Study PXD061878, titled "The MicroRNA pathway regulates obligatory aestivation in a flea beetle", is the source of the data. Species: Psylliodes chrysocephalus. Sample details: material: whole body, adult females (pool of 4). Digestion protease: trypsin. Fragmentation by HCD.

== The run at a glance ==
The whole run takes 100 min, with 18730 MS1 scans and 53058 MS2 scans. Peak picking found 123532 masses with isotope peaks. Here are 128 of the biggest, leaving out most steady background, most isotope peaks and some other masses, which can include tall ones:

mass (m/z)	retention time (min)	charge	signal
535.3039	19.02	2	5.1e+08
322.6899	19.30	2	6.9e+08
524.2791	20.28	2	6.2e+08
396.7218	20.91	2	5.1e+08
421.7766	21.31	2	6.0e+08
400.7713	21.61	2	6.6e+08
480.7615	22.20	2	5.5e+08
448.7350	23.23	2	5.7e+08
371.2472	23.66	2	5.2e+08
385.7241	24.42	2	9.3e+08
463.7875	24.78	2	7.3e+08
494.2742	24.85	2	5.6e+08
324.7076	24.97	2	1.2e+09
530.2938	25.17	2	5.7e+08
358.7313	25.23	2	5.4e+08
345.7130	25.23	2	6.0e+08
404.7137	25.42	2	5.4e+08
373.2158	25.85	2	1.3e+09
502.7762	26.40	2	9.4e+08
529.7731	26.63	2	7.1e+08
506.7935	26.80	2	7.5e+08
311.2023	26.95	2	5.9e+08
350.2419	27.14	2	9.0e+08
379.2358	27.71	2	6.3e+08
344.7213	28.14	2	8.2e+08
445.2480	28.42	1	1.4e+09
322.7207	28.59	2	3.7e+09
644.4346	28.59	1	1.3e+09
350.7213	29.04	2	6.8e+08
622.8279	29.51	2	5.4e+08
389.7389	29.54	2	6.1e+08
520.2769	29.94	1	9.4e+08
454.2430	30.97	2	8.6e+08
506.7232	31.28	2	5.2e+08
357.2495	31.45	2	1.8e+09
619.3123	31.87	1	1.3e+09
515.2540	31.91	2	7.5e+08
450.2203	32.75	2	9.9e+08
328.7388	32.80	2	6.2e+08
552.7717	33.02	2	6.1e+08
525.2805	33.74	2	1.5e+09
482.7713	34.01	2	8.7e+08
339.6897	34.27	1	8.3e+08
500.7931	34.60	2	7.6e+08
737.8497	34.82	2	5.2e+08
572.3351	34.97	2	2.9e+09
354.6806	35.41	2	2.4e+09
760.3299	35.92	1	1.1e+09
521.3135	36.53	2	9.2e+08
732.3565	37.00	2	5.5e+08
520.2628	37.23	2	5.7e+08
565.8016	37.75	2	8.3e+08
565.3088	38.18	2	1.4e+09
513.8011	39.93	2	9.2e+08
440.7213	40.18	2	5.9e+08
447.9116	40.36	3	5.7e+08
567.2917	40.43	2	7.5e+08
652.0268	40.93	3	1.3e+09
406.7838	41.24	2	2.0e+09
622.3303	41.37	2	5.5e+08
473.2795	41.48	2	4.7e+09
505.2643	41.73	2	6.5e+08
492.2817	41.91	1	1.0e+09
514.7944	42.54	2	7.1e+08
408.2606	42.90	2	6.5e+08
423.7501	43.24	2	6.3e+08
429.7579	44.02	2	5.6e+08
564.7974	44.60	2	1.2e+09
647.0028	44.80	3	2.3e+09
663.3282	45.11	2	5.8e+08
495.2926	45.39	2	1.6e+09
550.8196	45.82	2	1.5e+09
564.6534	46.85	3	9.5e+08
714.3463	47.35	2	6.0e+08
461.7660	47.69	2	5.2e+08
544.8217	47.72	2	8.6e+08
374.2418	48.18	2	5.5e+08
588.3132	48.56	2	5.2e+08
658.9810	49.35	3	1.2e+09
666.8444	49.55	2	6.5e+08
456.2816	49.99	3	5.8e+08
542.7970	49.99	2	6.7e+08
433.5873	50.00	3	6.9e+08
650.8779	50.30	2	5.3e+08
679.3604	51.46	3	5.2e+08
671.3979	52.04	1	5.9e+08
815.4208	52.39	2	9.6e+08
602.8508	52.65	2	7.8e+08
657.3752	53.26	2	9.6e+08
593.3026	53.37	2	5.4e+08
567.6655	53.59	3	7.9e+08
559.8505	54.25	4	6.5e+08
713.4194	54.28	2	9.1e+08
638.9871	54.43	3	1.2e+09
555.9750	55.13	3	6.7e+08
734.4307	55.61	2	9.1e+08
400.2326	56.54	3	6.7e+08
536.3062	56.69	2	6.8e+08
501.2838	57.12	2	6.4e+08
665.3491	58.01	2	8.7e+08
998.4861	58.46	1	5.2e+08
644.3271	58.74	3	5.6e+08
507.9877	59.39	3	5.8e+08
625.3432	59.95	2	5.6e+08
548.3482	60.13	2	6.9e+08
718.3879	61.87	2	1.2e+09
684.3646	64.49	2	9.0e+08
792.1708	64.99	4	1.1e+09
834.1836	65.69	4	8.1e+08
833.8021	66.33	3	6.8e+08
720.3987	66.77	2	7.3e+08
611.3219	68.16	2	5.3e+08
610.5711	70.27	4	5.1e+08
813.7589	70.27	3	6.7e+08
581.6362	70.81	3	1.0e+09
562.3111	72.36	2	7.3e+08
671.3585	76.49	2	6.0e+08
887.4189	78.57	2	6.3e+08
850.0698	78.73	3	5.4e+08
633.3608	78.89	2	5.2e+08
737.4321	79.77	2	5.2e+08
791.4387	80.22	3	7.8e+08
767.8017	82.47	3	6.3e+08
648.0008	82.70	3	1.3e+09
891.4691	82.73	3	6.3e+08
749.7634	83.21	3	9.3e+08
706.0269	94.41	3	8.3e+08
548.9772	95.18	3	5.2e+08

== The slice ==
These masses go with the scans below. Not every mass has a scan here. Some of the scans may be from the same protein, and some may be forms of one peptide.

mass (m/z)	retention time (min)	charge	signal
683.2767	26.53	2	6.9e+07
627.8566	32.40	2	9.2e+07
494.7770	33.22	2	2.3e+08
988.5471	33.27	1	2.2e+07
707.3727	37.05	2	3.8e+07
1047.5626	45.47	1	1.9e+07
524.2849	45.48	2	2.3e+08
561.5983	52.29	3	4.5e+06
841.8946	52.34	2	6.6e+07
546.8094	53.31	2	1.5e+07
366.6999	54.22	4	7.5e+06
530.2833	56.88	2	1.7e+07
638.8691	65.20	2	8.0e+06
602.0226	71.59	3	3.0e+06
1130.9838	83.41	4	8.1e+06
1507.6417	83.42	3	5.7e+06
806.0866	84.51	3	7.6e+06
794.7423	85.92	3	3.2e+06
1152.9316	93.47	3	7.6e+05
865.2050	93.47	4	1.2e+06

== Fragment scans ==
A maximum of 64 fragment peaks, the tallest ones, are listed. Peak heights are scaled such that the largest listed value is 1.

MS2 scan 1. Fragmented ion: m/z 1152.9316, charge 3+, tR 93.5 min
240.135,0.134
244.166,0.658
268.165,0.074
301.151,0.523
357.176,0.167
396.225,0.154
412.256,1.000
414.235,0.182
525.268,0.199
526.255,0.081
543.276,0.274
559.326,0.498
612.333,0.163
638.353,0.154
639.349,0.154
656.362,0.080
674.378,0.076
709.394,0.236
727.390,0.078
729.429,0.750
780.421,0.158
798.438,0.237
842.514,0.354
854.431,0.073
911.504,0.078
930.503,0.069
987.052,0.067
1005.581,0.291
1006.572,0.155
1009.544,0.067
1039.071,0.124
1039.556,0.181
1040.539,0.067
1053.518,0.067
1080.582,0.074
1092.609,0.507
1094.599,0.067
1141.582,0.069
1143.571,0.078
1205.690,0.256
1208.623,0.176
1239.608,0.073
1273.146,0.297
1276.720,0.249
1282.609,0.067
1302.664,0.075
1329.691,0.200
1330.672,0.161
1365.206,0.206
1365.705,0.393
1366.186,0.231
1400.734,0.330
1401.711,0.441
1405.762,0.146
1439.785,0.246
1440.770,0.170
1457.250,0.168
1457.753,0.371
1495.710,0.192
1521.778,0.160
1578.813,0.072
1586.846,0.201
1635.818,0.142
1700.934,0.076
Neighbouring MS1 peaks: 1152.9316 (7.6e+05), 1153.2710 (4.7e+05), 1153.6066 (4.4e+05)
First choice: SVNLELAAIESAAEDDKIFYALSYLGLFPAPK as its M+1 isotope
Match confidence: 90%
Ion assignments:
244.17 → y(2)
301.15 → b(3)
357.18 → internal-NLE
396.23 → b(4)-H2O
412.26 → y(4)
414.24 → b(4)
525.27 → b(5)-H2O
526.26 → b(5)-NH3
543.28 → b(5)
559.33 → y(5)
638.35 → b(6)-H2O
656.36 → b(6)
709.39 → b(7)-H2O
727.39 → b(7)
729.43 → y(7)
780.42 → b(8)-H2O
798.44 → b(8)
842.51 → y(8)
1005.58 → y(9)
1092.61 → y(10)
1205.69 → y(11)
1208.62 → y(22)++
1273.15 → y(23)++
1276.72 → y(12)
1329.69 → y(24)++
1365.21 → y(25)++
1365.71 → y(25)++ isotope
1400.73 → y(26)++
1439.79 → y(13)
1457.25 → y(27)++
1457.75 → y(27)++ isotope
1495.71 → b(15)-H2O
1521.78 → y(28)++
1586.85 → y(14)

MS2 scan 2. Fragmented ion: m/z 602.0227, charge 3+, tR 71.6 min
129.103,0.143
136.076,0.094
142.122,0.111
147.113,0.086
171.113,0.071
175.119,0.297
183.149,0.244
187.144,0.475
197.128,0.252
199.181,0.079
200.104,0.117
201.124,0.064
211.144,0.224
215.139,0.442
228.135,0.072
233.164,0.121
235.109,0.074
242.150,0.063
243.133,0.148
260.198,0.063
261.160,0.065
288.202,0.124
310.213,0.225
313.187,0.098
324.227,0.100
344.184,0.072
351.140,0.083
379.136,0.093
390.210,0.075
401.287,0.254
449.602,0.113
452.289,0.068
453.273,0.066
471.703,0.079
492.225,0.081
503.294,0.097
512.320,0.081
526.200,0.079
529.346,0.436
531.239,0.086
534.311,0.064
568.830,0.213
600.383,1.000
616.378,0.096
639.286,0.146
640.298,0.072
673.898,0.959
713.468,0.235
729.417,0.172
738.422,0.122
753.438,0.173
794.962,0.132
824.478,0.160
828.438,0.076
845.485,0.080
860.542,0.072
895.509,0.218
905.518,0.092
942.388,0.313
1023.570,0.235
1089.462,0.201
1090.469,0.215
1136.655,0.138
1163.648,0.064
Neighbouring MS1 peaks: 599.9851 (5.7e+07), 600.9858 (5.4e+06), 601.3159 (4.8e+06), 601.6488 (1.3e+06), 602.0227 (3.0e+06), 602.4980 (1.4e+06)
First choice: ITLEPIIQAAHLLQSR as its M+1 isotope
Match confidence: 99%
Ion assignments:
175.12 → y(1)
183.15 → internal-PI-CO
187.14 → a(2)
197.13 → b(2)-H2O
200.10 → internal-QA
211.14 → internal-PI
215.14 → b(2)
242.15 → internal-IQ
243.13 → internal-LE
310.21 → b(3)-H2O
313.19 → internal-IQA
324.23 → internal-PII
344.18 → internal-TLE
390.21 → y(3)
452.29 → internal-PIIQ
453.27 → internal-LEPI
503.29 → y(4)
568.83 → y(10)++
616.38 → y(5)
673.90 → y(12)++
729.42 → y(13)-H2O++
738.42 → y(13)++
753.44 → y(6)
794.96 → y(14)++
824.48 → y(7)
845.49 → y(15)++
895.51 → y(8)
1023.57 → y(9)
1136.66 → y(10)

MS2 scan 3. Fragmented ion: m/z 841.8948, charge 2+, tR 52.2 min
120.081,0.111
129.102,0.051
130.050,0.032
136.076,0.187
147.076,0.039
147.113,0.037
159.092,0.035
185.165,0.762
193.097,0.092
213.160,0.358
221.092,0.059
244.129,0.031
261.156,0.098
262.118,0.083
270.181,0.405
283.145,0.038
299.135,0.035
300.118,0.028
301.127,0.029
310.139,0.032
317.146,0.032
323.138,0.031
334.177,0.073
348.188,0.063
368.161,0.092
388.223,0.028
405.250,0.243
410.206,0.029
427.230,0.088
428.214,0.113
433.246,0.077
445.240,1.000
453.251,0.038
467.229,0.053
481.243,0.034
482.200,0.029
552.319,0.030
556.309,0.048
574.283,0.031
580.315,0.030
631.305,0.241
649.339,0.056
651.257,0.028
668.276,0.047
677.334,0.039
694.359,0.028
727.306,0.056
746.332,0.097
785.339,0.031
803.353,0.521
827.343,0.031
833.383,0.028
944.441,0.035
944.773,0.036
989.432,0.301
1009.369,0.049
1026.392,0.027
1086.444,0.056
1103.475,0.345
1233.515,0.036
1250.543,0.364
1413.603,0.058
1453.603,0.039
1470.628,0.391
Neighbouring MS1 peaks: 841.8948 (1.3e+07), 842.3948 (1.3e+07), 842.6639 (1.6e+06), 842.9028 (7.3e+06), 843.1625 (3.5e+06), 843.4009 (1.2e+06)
First choice: VIGYFNWGDGEPSNK
Match confidence: 99%
Ion assignments:
120.08 → immonium F
129.10 → y(1)-H2O
136.08 → immonium Y
147.11 → y(1)
159.09 → immonium W
185.17 → a(2)
193.10 → internal-GY-CO
213.16 → b(2)
221.09 → internal-GY
244.13 → y(2)-NH3
261.16 → y(2)
262.12 → internal-FN
270.18 → b(3)
299.14 → internal-PSN
301.13 → internal-NW
334.18 → internal-IGY
348.19 → y(3)
368.16 → internal-GYF
405.25 → a(4)
427.23 → y(4)-H2O
428.21 → y(4)-NH3
433.25 → b(4)
445.24 → y(4)
481.24 → internal-IGYF
482.20 → internal-GYFN
552.32 → a(5)
574.28 → y(5)
580.32 → b(5)
631.31 → y(6)
677.33 → b(6)-NH3
694.36 → b(6)
727.31 → y(13)-NH3++
746.33 → y(7)
785.34 → y(8)-H2O
803.35 → y(8)
833.38 → precursor-NH3++
989.43 → y(9)
1086.44 → y(10)-NH3
1103.48 → y(10)
1233.52 → y(11)-NH3
1250.54 → y(11)
1413.60 → y(12)
1453.60 → y(13)-NH3
1470.63 → y(13)

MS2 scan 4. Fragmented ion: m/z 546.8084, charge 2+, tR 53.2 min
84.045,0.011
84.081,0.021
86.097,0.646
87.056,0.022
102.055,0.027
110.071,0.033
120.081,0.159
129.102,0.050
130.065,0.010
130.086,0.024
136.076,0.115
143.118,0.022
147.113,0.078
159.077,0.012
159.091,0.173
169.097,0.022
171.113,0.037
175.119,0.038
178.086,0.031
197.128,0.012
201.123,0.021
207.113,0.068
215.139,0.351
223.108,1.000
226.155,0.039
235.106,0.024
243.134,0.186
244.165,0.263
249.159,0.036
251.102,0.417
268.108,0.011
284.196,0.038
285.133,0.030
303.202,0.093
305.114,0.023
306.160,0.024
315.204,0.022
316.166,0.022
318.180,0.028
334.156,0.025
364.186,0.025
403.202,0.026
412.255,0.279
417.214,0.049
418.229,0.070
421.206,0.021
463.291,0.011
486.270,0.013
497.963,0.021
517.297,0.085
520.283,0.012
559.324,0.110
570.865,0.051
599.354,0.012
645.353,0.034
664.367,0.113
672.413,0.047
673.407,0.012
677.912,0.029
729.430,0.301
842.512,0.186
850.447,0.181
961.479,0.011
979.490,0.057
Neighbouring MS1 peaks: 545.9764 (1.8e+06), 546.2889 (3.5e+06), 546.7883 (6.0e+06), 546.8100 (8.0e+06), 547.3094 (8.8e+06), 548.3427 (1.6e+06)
First choice: SYLGLFPAPK
Match confidence: 99%
Ion assignments:
84.08 → immonium K-NH3
86.10 → immonium L/I
120.08 → immonium F
129.10 → y(1)-H2O
130.09 → y(1)-NH3
136.08 → immonium Y
143.12 → internal-LG-CO
147.11 → y(1)
169.10 → internal-PA
171.11 → internal-LG
223.11 → a(2)
226.16 → y(2)-H2O
244.17 → y(2)
251.10 → b(2)
284.20 → internal-LGL
315.20 → y(3)
316.17 → internal-FPA
318.18 → internal-GLF
364.19 → b(3)
403.20 → b(4)-H2O
412.26 → y(4)
421.21 → b(4)
559.32 → y(5)
672.41 → y(6)
729.43 → y(7)
842.51 → y(8)

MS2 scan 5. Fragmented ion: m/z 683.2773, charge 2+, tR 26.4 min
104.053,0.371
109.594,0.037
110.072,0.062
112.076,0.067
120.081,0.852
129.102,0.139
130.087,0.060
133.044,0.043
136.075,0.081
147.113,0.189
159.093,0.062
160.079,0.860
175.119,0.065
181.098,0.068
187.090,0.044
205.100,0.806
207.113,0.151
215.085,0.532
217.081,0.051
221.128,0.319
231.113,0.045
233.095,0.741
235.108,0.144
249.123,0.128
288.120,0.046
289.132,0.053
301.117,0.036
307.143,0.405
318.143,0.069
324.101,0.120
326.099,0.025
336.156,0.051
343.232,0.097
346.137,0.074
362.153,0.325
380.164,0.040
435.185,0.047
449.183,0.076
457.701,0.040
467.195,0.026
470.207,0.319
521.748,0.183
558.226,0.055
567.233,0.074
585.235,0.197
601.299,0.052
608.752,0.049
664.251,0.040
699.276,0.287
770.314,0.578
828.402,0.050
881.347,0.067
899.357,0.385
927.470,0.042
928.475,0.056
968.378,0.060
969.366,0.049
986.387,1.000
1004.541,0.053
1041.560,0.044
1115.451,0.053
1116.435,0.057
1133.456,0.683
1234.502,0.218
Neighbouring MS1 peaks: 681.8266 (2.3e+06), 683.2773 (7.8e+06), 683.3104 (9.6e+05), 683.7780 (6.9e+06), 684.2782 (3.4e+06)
First choice: MTFSEANDYC[+57.0215]K
Match confidence: 99%
Ion assignments:
104.05 → immonium M
120.08 → immonium F
129.10 → y(1)-H2O
130.09 → y(1)-NH3
133.04 → immonium C(cam)
136.08 → immonium Y
147.11 → y(1)
205.10 → a(2)
207.11 → internal-FS-CO
215.09 → b(2)-H2O
217.08 → internal-SE
221.13 → internal-TF-CO
231.11 → internal-TF-H2O
233.10 → b(2)
235.11 → internal-FS
249.12 → internal-TF
288.12 → internal-SEA
289.13 → y(2)-H2O
307.14 → y(2)
318.14 → internal-TFS-H2O
324.10 → internal-YC[+57.0215]
336.16 → internal-TFS
362.15 → b(3)-H2O
380.16 → b(3)
435.19 → internal-FSEA
449.18 → b(4)-H2O
467.20 → b(4)
470.21 → y(3)
558.23 → y(9)-H2O++
567.23 → y(9)++
585.24 → y(4)
608.75 → y(10)-H2O++
699.28 → y(5)
770.31 → y(6)
881.35 → y(7)-H2O
899.36 → y(7)
968.38 → y(8)-H2O
969.37 → y(8)-NH3
986.39 → y(8)
1115.45 → y(9)-H2O
1116.44 → y(9)-NH3
1133.46 → y(9)
1234.50 → y(10)

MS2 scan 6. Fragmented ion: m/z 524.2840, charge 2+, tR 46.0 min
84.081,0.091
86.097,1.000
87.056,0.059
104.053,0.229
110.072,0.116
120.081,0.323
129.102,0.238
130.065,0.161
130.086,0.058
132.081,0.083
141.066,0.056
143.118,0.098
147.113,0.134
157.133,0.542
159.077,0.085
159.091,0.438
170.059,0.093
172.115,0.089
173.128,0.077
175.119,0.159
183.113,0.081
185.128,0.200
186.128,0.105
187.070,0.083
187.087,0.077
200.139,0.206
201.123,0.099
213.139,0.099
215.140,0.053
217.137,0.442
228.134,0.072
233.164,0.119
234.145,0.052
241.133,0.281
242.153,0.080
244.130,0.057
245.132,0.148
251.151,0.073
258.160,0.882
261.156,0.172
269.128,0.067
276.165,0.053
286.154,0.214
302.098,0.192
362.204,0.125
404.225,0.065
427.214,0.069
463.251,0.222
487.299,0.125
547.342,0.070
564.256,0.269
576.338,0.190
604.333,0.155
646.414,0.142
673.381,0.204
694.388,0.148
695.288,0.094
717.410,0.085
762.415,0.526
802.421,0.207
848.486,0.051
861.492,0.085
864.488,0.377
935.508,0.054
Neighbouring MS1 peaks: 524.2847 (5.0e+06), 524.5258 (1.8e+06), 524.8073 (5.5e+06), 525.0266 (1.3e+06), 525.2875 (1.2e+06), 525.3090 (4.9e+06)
First choice: WVWLTTNK
Match confidence: 99%
Ion assignments:
84.08 → immonium K-NH3
86.10 → immonium L/I
87.06 → immonium N
129.10 → y(1)-H2O
130.09 → y(1)-NH3
147.11 → y(1)
159.09 → immonium W
244.13 → y(2)-NH3
258.16 → a(2)
261.16 → y(2)
286.15 → b(2)
362.20 → y(3)
463.25 → y(4)
576.34 → y(5)
762.42 → y(6)

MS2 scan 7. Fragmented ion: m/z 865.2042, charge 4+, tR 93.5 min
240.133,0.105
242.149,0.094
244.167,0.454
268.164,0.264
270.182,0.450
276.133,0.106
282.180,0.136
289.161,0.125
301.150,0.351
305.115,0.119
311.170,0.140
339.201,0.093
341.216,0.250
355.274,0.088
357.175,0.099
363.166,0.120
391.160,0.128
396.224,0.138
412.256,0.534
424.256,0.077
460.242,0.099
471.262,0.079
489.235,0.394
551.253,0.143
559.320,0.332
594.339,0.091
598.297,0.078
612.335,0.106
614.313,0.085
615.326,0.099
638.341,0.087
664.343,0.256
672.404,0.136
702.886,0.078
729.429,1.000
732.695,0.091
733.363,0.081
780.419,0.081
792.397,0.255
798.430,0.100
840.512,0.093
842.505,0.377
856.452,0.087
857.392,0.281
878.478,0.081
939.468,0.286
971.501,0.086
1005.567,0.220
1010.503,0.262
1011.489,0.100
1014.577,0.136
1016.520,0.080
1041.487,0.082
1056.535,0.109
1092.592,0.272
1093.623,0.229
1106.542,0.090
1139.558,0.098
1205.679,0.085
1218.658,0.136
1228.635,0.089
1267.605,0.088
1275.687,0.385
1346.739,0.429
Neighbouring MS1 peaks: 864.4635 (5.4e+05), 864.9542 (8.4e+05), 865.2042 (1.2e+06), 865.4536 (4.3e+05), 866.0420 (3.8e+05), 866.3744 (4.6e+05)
First choice: SVNLELAAIESAAEDDKIFYALSYLGLFPAPK as its M+2 isotope
Match confidence: 90%
Ion assignments:
244.17 → y(2)
301.15 → b(3)
357.18 → internal-NLE
396.22 → b(4)-H2O
412.26 → y(4)
559.32 → y(5)
594.34 → y(11)-H2O++
638.34 → b(6)-H2O
672.40 → y(6)
729.43 → y(7)
780.42 → b(8)-H2O
798.43 → b(8)
842.51 → y(8)
1005.57 → y(9)
1092.59 → y(10)
1205.68 → y(11)

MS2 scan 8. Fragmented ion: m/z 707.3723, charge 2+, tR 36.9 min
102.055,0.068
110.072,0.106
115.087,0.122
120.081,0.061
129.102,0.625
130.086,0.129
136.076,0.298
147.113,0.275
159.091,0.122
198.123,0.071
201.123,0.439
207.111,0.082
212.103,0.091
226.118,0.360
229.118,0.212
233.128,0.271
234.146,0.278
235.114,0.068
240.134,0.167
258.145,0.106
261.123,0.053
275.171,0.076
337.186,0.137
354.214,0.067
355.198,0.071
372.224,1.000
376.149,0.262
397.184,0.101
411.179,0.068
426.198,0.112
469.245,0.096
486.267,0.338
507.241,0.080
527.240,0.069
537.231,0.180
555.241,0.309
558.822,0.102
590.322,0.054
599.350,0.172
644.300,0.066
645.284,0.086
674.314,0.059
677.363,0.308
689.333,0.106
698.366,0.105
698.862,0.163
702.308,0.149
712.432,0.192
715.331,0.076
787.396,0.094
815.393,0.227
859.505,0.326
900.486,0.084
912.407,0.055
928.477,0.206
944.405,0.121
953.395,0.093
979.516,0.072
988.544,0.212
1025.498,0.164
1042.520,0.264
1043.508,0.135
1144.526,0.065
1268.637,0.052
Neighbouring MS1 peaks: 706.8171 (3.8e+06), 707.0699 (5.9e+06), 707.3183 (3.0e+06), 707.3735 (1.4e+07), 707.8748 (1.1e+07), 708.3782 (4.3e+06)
First choice: [-17.0265]-QGEKEFLLNPQK
Match confidence: 99%
Ion assignments:
102.06 → immonium E
120.08 → immonium F
129.10 → y(1)-H2O
130.09 → y(1)-NH3
147.11 → y(1)
198.12 → internal-PQ-CO
212.10 → internal-NP
226.12 → internal-PQ
258.15 → y(2)-NH3
275.17 → y(2)
354.21 → y(3)-H2O
355.20 → y(3)-NH3
372.22 → y(3)
426.20 → b(4)
486.27 → y(4)
537.23 → b(5)-H2O
555.24 → b(5)
558.82 → y(9)++
599.35 → y(5)
674.31 → a(6)
698.37 → precursor-H2O++
698.86 → precursor-NH3++
702.31 → b(6)
712.43 → y(6)
787.40 → a(7)
815.39 → b(7)
859.51 → y(7)
900.49 → a(8)
928.48 → b(8)
988.54 → y(8)
1025.50 → b(9)-NH3
1042.52 → b(9)
Another precursor seems to contribute: VEPYDPNPHYSFAYTVNDAHTGDSK, 4+, precursor 706.82. Ions: b(2) 229.12, y(2) 234.15, y(5) 507.24, y(6) 644.30, b(8) 912.41, y(9) 944.41, y(11) 1144.53

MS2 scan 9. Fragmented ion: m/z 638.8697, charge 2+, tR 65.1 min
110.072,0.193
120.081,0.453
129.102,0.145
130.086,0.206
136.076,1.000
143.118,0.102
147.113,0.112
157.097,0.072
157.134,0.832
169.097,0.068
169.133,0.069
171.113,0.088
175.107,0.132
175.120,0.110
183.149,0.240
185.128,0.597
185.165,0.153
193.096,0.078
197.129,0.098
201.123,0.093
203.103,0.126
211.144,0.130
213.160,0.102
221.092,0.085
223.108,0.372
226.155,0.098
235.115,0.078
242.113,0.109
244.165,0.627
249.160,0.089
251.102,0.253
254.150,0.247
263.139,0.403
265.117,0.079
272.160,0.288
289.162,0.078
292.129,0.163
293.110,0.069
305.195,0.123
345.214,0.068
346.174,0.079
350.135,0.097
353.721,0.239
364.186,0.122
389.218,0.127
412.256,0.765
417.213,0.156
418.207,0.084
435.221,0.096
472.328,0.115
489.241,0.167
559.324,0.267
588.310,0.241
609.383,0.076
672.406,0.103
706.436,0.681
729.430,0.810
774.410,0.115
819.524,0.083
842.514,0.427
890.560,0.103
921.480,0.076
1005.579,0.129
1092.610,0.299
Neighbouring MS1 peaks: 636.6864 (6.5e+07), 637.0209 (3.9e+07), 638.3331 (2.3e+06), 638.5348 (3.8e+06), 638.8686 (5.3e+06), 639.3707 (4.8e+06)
Relative to scan 4, this peptide measures about 184.12 Da heavier. Recurring here: that scan's y(1), y(2), y(4), y(5), y(6), y(7) and y(8). Moved by the same mass: scan 4's b(2) to 435.22 (b(4) here).
First choice: ALSYLGLFPAPK
Match confidence: 99%
Ion assignments:
120.08 → immonium F
129.10 → y(1)-H2O
130.09 → y(1)-NH3
136.08 → immonium Y
143.12 → internal-LG-CO
147.11 → y(1)
157.13 → a(2)
169.10 → internal-PA
171.11 → internal-LG
185.13 → b(2)
201.12 → internal-LS
223.11 → internal-SY-CO
226.16 → y(2)-H2O
244.17 → y(2)
251.10 → internal-SY
254.15 → b(3)-H2O
272.16 → b(3)
346.17 → internal-LSY-H2O
364.19 → internal-LSY
412.26 → y(4)
417.21 → b(4)-H2O
435.22 → b(4)
559.32 → y(5)
672.41 → y(6)
729.43 → y(7)
842.51 → y(8)
1005.58 → y(9)
1092.61 → y(10)

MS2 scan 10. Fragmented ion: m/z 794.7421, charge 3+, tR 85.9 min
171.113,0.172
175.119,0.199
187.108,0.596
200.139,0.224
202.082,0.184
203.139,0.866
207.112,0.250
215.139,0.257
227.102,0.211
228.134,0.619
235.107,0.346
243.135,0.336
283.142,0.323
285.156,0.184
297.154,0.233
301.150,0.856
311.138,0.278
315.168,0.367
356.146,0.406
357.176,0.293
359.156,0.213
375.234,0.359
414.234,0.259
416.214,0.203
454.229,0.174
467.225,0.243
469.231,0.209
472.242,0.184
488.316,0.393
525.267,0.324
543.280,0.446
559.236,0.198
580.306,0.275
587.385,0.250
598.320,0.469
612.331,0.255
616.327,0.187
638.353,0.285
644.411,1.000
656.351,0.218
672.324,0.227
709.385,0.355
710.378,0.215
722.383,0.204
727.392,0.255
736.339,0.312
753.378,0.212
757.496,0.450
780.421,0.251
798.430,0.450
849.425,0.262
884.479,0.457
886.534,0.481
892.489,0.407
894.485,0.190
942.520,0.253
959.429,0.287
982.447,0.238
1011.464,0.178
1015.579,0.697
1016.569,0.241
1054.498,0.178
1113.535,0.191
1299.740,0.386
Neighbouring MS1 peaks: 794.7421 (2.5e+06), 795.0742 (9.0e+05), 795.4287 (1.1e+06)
First choice: SVNLELAAIESAAEDDKIFYAL
Match confidence: 90%
Ion assignments:
187.11 → b(2)
203.14 → y(2)
283.14 → b(3)-H2O
301.15 → b(3)
357.18 → internal-NLE
359.16 → internal-DDK
414.23 → b(4)
472.24 → internal-DDKI
525.27 → b(5)-H2O
543.28 → b(5)
638.35 → b(6)-H2O
656.35 → b(6)
709.39 → b(7)-H2O
710.38 → b(7)-NH3
727.39 → b(7)
736.34 → y(13)++
780.42 → b(8)-H2O
798.43 → b(8)
894.49 → b(9)-NH3
1113.54 → y(9)

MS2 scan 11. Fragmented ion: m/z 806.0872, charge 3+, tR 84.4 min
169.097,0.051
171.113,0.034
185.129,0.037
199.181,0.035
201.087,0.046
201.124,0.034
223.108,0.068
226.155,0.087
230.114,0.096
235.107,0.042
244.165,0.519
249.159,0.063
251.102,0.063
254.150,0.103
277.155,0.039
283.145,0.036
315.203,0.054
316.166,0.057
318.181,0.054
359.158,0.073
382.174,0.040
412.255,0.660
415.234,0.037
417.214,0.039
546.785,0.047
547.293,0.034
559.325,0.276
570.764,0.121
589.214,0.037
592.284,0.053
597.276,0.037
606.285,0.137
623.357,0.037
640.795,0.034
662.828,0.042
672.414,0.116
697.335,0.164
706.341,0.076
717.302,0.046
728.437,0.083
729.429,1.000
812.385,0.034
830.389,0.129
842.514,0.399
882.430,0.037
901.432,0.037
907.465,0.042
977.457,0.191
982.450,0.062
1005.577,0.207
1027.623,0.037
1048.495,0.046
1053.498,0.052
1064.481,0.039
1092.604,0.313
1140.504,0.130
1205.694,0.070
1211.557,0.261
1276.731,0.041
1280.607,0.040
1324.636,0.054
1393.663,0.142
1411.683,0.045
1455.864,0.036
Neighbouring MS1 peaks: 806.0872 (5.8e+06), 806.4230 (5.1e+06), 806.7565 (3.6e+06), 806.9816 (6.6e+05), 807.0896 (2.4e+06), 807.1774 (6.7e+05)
Against scan 9, this peptide measures about 1139.51 Da heavier. Shared peaks include scan 9's y(2), y(4), y(5), y(6), y(7), y(8), y(9) and y(10). Moved by the same mass: that scan's b(2) to 1324.64 (b(12) here), b(3) to 1411.68 (b(13) here).
First choice: SAAEDDKIFYALSYLGLFPAPK
Match confidence: 99%
Ion assignments:
169.10 → internal-PA
171.11 → internal-LG
185.13 → internal-AL
201.09 → internal-AE
201.12 → internal-LS
223.11 → internal-SY-CO
226.16 → y(2)-H2O
230.11 → b(3)
235.11 → internal-YA
244.17 → y(2)
249.16 → internal-YL-CO
251.10 → internal-SY
277.16 → internal-YL
315.20 → y(3)
316.17 → internal-FPA
318.18 → internal-GLF
359.16 → b(4)
382.17 → internal-FYA
412.26 → y(4)
415.23 → internal-GLFP
559.33 → y(5)
570.76 → b(10)++
589.21 → b(6)
597.28 → b(11)-H2O++
606.29 → b(11)++
662.83 → b(12)++
672.41 → y(6)
697.34 → b(13)-H2O++
706.34 → b(13)++
717.30 → b(7)
729.43 → y(7)
812.39 → b(8)-H2O
830.39 → b(8)
842.51 → y(8)
977.46 → b(9)
1005.58 → y(9)
1092.60 → y(10)
1205.69 → y(11)
1211.56 → b(11)
1276.73 → y(12)
1324.64 → b(12)
1393.66 → b(13)-H2O
1411.68 → b(13)

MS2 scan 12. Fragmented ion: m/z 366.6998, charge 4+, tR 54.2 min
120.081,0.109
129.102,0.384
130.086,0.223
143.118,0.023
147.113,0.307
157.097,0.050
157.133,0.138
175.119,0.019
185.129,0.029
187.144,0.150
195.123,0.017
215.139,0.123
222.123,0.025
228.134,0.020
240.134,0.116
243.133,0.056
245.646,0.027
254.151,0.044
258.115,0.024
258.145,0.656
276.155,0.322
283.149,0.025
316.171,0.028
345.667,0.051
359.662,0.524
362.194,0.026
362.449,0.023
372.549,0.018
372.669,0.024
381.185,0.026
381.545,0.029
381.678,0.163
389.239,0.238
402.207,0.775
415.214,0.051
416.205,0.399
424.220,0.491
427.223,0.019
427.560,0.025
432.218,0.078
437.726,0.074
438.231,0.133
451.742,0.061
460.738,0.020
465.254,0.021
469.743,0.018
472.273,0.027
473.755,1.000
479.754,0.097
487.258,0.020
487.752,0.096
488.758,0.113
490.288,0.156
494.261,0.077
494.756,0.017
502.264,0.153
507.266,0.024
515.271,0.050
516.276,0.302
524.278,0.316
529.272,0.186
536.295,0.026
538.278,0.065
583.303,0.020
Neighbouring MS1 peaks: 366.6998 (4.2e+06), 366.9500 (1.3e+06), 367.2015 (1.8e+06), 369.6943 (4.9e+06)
First choice: NIIFEN[+0.9840]NKTIEK
Match confidence: 50%
Could also be: NIIFENN[+0.9840]KTIEK 35%; N[+0.9840]IIFENNKTIEK 10%
Ion assignments for the first candidate:
120.08 → immonium F
129.10 → y(1)-H2O
130.09 → y(1)-NH3
147.11 → y(1)
195.12 → y(3)++
228.13 → b(2)
245.65 → y(4)++
258.15 → y(2)-H2O
276.16 → y(2)
362.19 → precursor-H2O++++
362.45 → precursor-H2O++++ isotope
389.24 → y(3)
472.27 → y(4)-H2O
487.75 → b(8)++
488.76 → y(8)++
490.29 → y(4)
529.27 → b(9)-H2O++
538.28 → b(9)++

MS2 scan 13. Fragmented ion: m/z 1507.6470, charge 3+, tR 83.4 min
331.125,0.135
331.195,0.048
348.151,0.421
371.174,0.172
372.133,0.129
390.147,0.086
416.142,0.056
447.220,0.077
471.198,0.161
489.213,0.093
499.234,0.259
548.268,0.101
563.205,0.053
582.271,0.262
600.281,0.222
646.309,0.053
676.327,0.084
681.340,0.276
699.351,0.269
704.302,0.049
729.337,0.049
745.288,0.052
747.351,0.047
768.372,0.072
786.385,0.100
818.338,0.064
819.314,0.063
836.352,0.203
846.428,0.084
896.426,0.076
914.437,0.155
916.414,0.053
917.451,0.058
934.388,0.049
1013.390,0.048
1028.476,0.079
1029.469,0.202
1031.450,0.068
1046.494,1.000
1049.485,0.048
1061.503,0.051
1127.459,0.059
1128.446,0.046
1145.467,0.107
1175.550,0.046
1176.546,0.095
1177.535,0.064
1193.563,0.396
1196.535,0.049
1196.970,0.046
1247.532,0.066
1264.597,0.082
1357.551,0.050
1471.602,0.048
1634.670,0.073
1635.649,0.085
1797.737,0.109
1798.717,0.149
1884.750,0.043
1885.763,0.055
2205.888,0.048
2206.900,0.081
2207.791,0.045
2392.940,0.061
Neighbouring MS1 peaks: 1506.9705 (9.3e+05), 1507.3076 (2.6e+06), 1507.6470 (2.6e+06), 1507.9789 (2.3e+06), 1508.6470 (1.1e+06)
First choice: DGNEFC[+57.0215]IATHPDNYYSTGYWTATDC[+57.0215]NSLAFPIC[+57.0215]QTVSQN as its M+3 isotope
Match confidence: 85%
Ion assignments:
331.13 → y(3)-NH3
348.15 → y(3)
371.17 → internal-PIC[+57.0215]
372.13 → internal-C[+57.0215]QT-H2O
390.15 → internal-C[+57.0215]QT
416.14 → b(4)
447.22 → y(4)
489.21 → internal-C[+57.0215]QTV
499.23 → internal-PIC[+57.0215]Q
548.27 → y(5)
563.21 → b(5)
600.28 → internal-PIC[+57.0215]QT
676.33 → y(6)
699.35 → internal-PIC[+57.0215]QTV
836.35 → y(7)
1028.48 → y(9)-H2O
1029.47 → y(9)-NH3
1046.49 → y(9)
1127.46 → b(10)-H2O
1128.45 → b(10)-NH3
1145.47 → b(10)
1175.55 → y(10)-H2O
1176.55 → y(10)-NH3
1193.56 → y(10)
1264.60 → y(11)
1357.55 → b(12)
1471.60 → b(13)
1634.67 → b(14)
1884.75 → b(16)
1885.76 → b(16) isotope
2205.89 → b(19)
2206.90 → b(19) isotope

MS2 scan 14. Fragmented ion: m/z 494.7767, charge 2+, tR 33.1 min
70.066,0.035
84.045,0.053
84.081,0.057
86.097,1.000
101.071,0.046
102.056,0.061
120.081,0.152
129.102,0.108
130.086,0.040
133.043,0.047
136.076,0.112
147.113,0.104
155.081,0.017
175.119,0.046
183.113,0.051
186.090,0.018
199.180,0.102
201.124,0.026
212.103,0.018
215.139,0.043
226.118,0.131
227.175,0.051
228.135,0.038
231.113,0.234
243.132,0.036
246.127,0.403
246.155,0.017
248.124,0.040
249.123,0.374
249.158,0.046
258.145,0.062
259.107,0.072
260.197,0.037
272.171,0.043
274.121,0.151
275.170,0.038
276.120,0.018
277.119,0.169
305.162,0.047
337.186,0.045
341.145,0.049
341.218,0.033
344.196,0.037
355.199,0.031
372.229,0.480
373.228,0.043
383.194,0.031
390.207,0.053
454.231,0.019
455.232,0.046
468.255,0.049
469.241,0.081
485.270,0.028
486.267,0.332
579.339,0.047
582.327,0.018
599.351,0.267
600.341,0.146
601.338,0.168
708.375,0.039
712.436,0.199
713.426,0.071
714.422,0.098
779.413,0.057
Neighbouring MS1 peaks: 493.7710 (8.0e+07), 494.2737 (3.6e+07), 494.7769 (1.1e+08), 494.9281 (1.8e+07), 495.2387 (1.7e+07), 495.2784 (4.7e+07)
Against scan 8, the neutral mass is about 425.19 Da lighter. Shared peaks include that scan's y(1), y(2), y(4), y(5) and y(6). Shifted by that mass: scan 8's b(6) to 277.12 (b(2) here), b(7) to 390.21 (b(3) here).
First choice: EFLLNPQK
Match confidence: 99%
Ion assignments:
70.07 → immonium P
84.05 → immonium E-H2O
84.08 → immonium K-NH3
86.10 → immonium L/I
101.07 → immonium Q
102.06 → a(1)
120.08 → immonium F
129.10 → y(1)-H2O
130.09 → y(1)-NH3
147.11 → y(1)
199.18 → internal-LL-CO
212.10 → internal-NP
226.12 → internal-PQ
227.18 → internal-LL
228.14 → internal-LN
249.12 → a(2)
258.15 → y(2)-NH3
259.11 → b(2)-H2O
275.17 → y(2)
277.12 → b(2)
341.22 → internal-LLN
355.20 → y(3)-NH3
390.21 → b(3)
468.26 → y(4)-H2O
469.24 → y(4)-NH3
486.27 → y(4)
582.33 → y(5)-NH3
599.35 → y(5)
712.44 → y(6)

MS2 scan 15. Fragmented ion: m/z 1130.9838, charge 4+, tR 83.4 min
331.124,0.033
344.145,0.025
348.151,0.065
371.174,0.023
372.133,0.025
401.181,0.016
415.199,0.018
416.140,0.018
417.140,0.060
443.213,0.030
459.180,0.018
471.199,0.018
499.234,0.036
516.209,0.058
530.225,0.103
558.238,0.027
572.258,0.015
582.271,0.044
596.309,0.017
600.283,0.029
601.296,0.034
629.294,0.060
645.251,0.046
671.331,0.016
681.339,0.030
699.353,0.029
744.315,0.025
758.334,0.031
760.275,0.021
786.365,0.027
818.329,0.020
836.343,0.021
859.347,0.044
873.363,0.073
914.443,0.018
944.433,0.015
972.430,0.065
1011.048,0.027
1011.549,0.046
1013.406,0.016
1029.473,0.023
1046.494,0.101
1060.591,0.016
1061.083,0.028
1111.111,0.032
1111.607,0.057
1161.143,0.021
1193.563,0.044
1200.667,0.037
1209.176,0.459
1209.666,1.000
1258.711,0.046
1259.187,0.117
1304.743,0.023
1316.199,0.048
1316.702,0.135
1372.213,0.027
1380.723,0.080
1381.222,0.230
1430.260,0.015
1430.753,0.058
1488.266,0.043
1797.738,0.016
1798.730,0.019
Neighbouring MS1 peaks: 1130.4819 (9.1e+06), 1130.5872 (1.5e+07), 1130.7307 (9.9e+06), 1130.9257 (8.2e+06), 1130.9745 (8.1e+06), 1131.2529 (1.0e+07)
First choice: DGNEFC[+57.0215]IATHPDNYYSTGYWTATDC[+57.0215]NSLAFPIC[+57.0215]QTVSQN as its M+3 isotope
Match confidence: 50%
Ion assignments:
331.12 → y(3)-NH3
348.15 → y(3)
416.14 → b(4)
1013.41 → b(18)-NH3++
1029.47 → y(9)-NH3
1046.49 → y(9)
1193.56 → y(10)
1797.74 → b(15)
1798.73 → b(15) isotope

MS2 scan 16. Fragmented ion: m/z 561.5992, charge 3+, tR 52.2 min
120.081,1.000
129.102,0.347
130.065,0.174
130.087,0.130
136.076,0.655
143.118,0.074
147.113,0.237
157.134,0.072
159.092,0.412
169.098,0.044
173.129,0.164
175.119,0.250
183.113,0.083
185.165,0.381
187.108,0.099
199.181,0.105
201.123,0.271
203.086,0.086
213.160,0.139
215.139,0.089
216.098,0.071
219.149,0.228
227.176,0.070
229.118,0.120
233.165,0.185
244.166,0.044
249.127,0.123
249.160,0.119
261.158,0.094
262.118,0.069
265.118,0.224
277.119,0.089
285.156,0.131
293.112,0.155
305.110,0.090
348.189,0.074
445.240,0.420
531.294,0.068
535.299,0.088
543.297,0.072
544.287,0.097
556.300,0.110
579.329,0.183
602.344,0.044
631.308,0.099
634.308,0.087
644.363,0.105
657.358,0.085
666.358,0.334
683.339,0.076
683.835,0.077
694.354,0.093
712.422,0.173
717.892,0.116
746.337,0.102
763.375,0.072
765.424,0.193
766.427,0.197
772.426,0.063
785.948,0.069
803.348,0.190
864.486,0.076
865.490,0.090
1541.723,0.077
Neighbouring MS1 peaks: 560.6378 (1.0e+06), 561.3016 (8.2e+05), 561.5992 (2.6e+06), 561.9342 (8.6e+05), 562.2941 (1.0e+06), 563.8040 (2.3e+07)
Same neutral mass as scan 3, in a different charge state and at about the same time. Shared peaks include scan 3's b(6), y(1), y(2), y(3), y(4), y(6), y(7) and y(8).
First choice: VIGYFNWGDGEPSNK
Match confidence: 99%
Ion assignments:
120.08 → immonium F
129.10 → y(1)-H2O
130.09 → y(1)-NH3
136.08 → immonium Y
147.11 → y(1)
159.09 → immonium W
185.17 → a(2)
213.16 → b(2)
261.16 → y(2)
348.19 → y(3)
445.24 → y(4)
631.31 → y(6)
666.36 → a(6)
694.35 → b(6)
746.34 → y(7)
803.35 → y(8)

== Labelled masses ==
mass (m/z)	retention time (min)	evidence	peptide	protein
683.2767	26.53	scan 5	MTFSEANDYC[+57.0215]K	C-type lectin domain-containing protein (A0A9P0CV04)
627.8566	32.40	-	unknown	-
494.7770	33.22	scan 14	EFLLNPQK	C-type lectin domain-containing protein (A0A9P0CV04)
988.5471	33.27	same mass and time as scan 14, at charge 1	EFLLNPQK	C-type lectin domain-containing protein (A0A9P0CV04)
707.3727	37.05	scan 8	[-17.0265]-QGEKEFLLNPQK	C-type lectin domain-containing protein (A0A9P0CV04)
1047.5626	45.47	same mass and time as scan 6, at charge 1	WVWLTTNK	C-type lectin domain-containing protein (A0A9P0CV04)
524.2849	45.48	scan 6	WVWLTTNK	C-type lectin domain-containing protein (A0A9P0CV04)
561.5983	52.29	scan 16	VIGYFNWGDGEPSNK	C-type lectin domain-containing protein (A0A9P0CV04)
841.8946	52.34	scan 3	VIGYFNWGDGEPSNK	C-type lectin domain-containing protein (A0A9P0CV04)
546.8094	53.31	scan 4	SYLGLFPAPK	C-type lectin domain-containing protein (A0A9P0CV04)
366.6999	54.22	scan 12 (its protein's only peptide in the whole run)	NIIFEN[+0.9840]NKTIEK (site uncertain)	Dilute class unconventional myosin (A0A9P0CVF7) (rests on one peptide)
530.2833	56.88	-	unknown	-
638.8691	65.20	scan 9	ALSYLGLFPAPK	C-type lectin domain-containing protein (A0A9P0CV04)
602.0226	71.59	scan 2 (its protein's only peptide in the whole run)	ITLEPIIQAAHLLQSR as its M+1 isotope	Dilute class unconventional myosin (A0A9P0CVF7) (rests on one peptide)
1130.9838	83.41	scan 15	DGNEFC[+57.0215]IATHPDNYYSTGYWTATDC[+57.0215]NSLAFPIC[+57.0215]QTVSQN as its M+3 isotope (uncertain)	C-type lectin domain-containing protein (A0A9P0CV04), if the peptide is right
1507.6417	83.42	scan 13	DGNEFC[+57.0215]IATHPDNYYSTGYWTATDC[+57.0215]NSLAFPIC[+57.0215]QTVSQN as its M+3 isotope	C-type lectin domain-containing protein (A0A9P0CV04)
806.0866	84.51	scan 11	SAAEDDKIFYALSYLGLFPAPK	C-type lectin domain-containing protein (A0A9P0CV04)
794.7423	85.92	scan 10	SVNLELAAIESAAEDDKIFYAL	C-type lectin domain-containing protein (A0A9P0CV04)
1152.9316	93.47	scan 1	SVNLELAAIESAAEDDKIFYALSYLGLFPAPK as its M+1 isotope	C-type lectin domain-containing protein (A0A9P0CV04)
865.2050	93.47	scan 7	SVNLELAAIESAAEDDKIFYALSYLGLFPAPK as its M+2 isotope	C-type lectin domain-containing protein (A0A9P0CV04)

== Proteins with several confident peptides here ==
- Scans 1, 3, 4, 5, 6, 7, 8, 9, 10, 11, 13, 14 and 16: 11 peptides of C-type lectin domain-containing protein (PSYICH_LOCUS7858, A0A9P0CV04). These scans cover residues 32-86 and 101-162 of its 162 residues. Scan 15 may belong here too.
- Scans 2 and 12: 2 peptides of Dilute class unconventional myosin (PSYICH_LOCUS10369, A0A9P0CVF7). These scans cover residues 970-981 and 1718-1733 of its 1831 residues.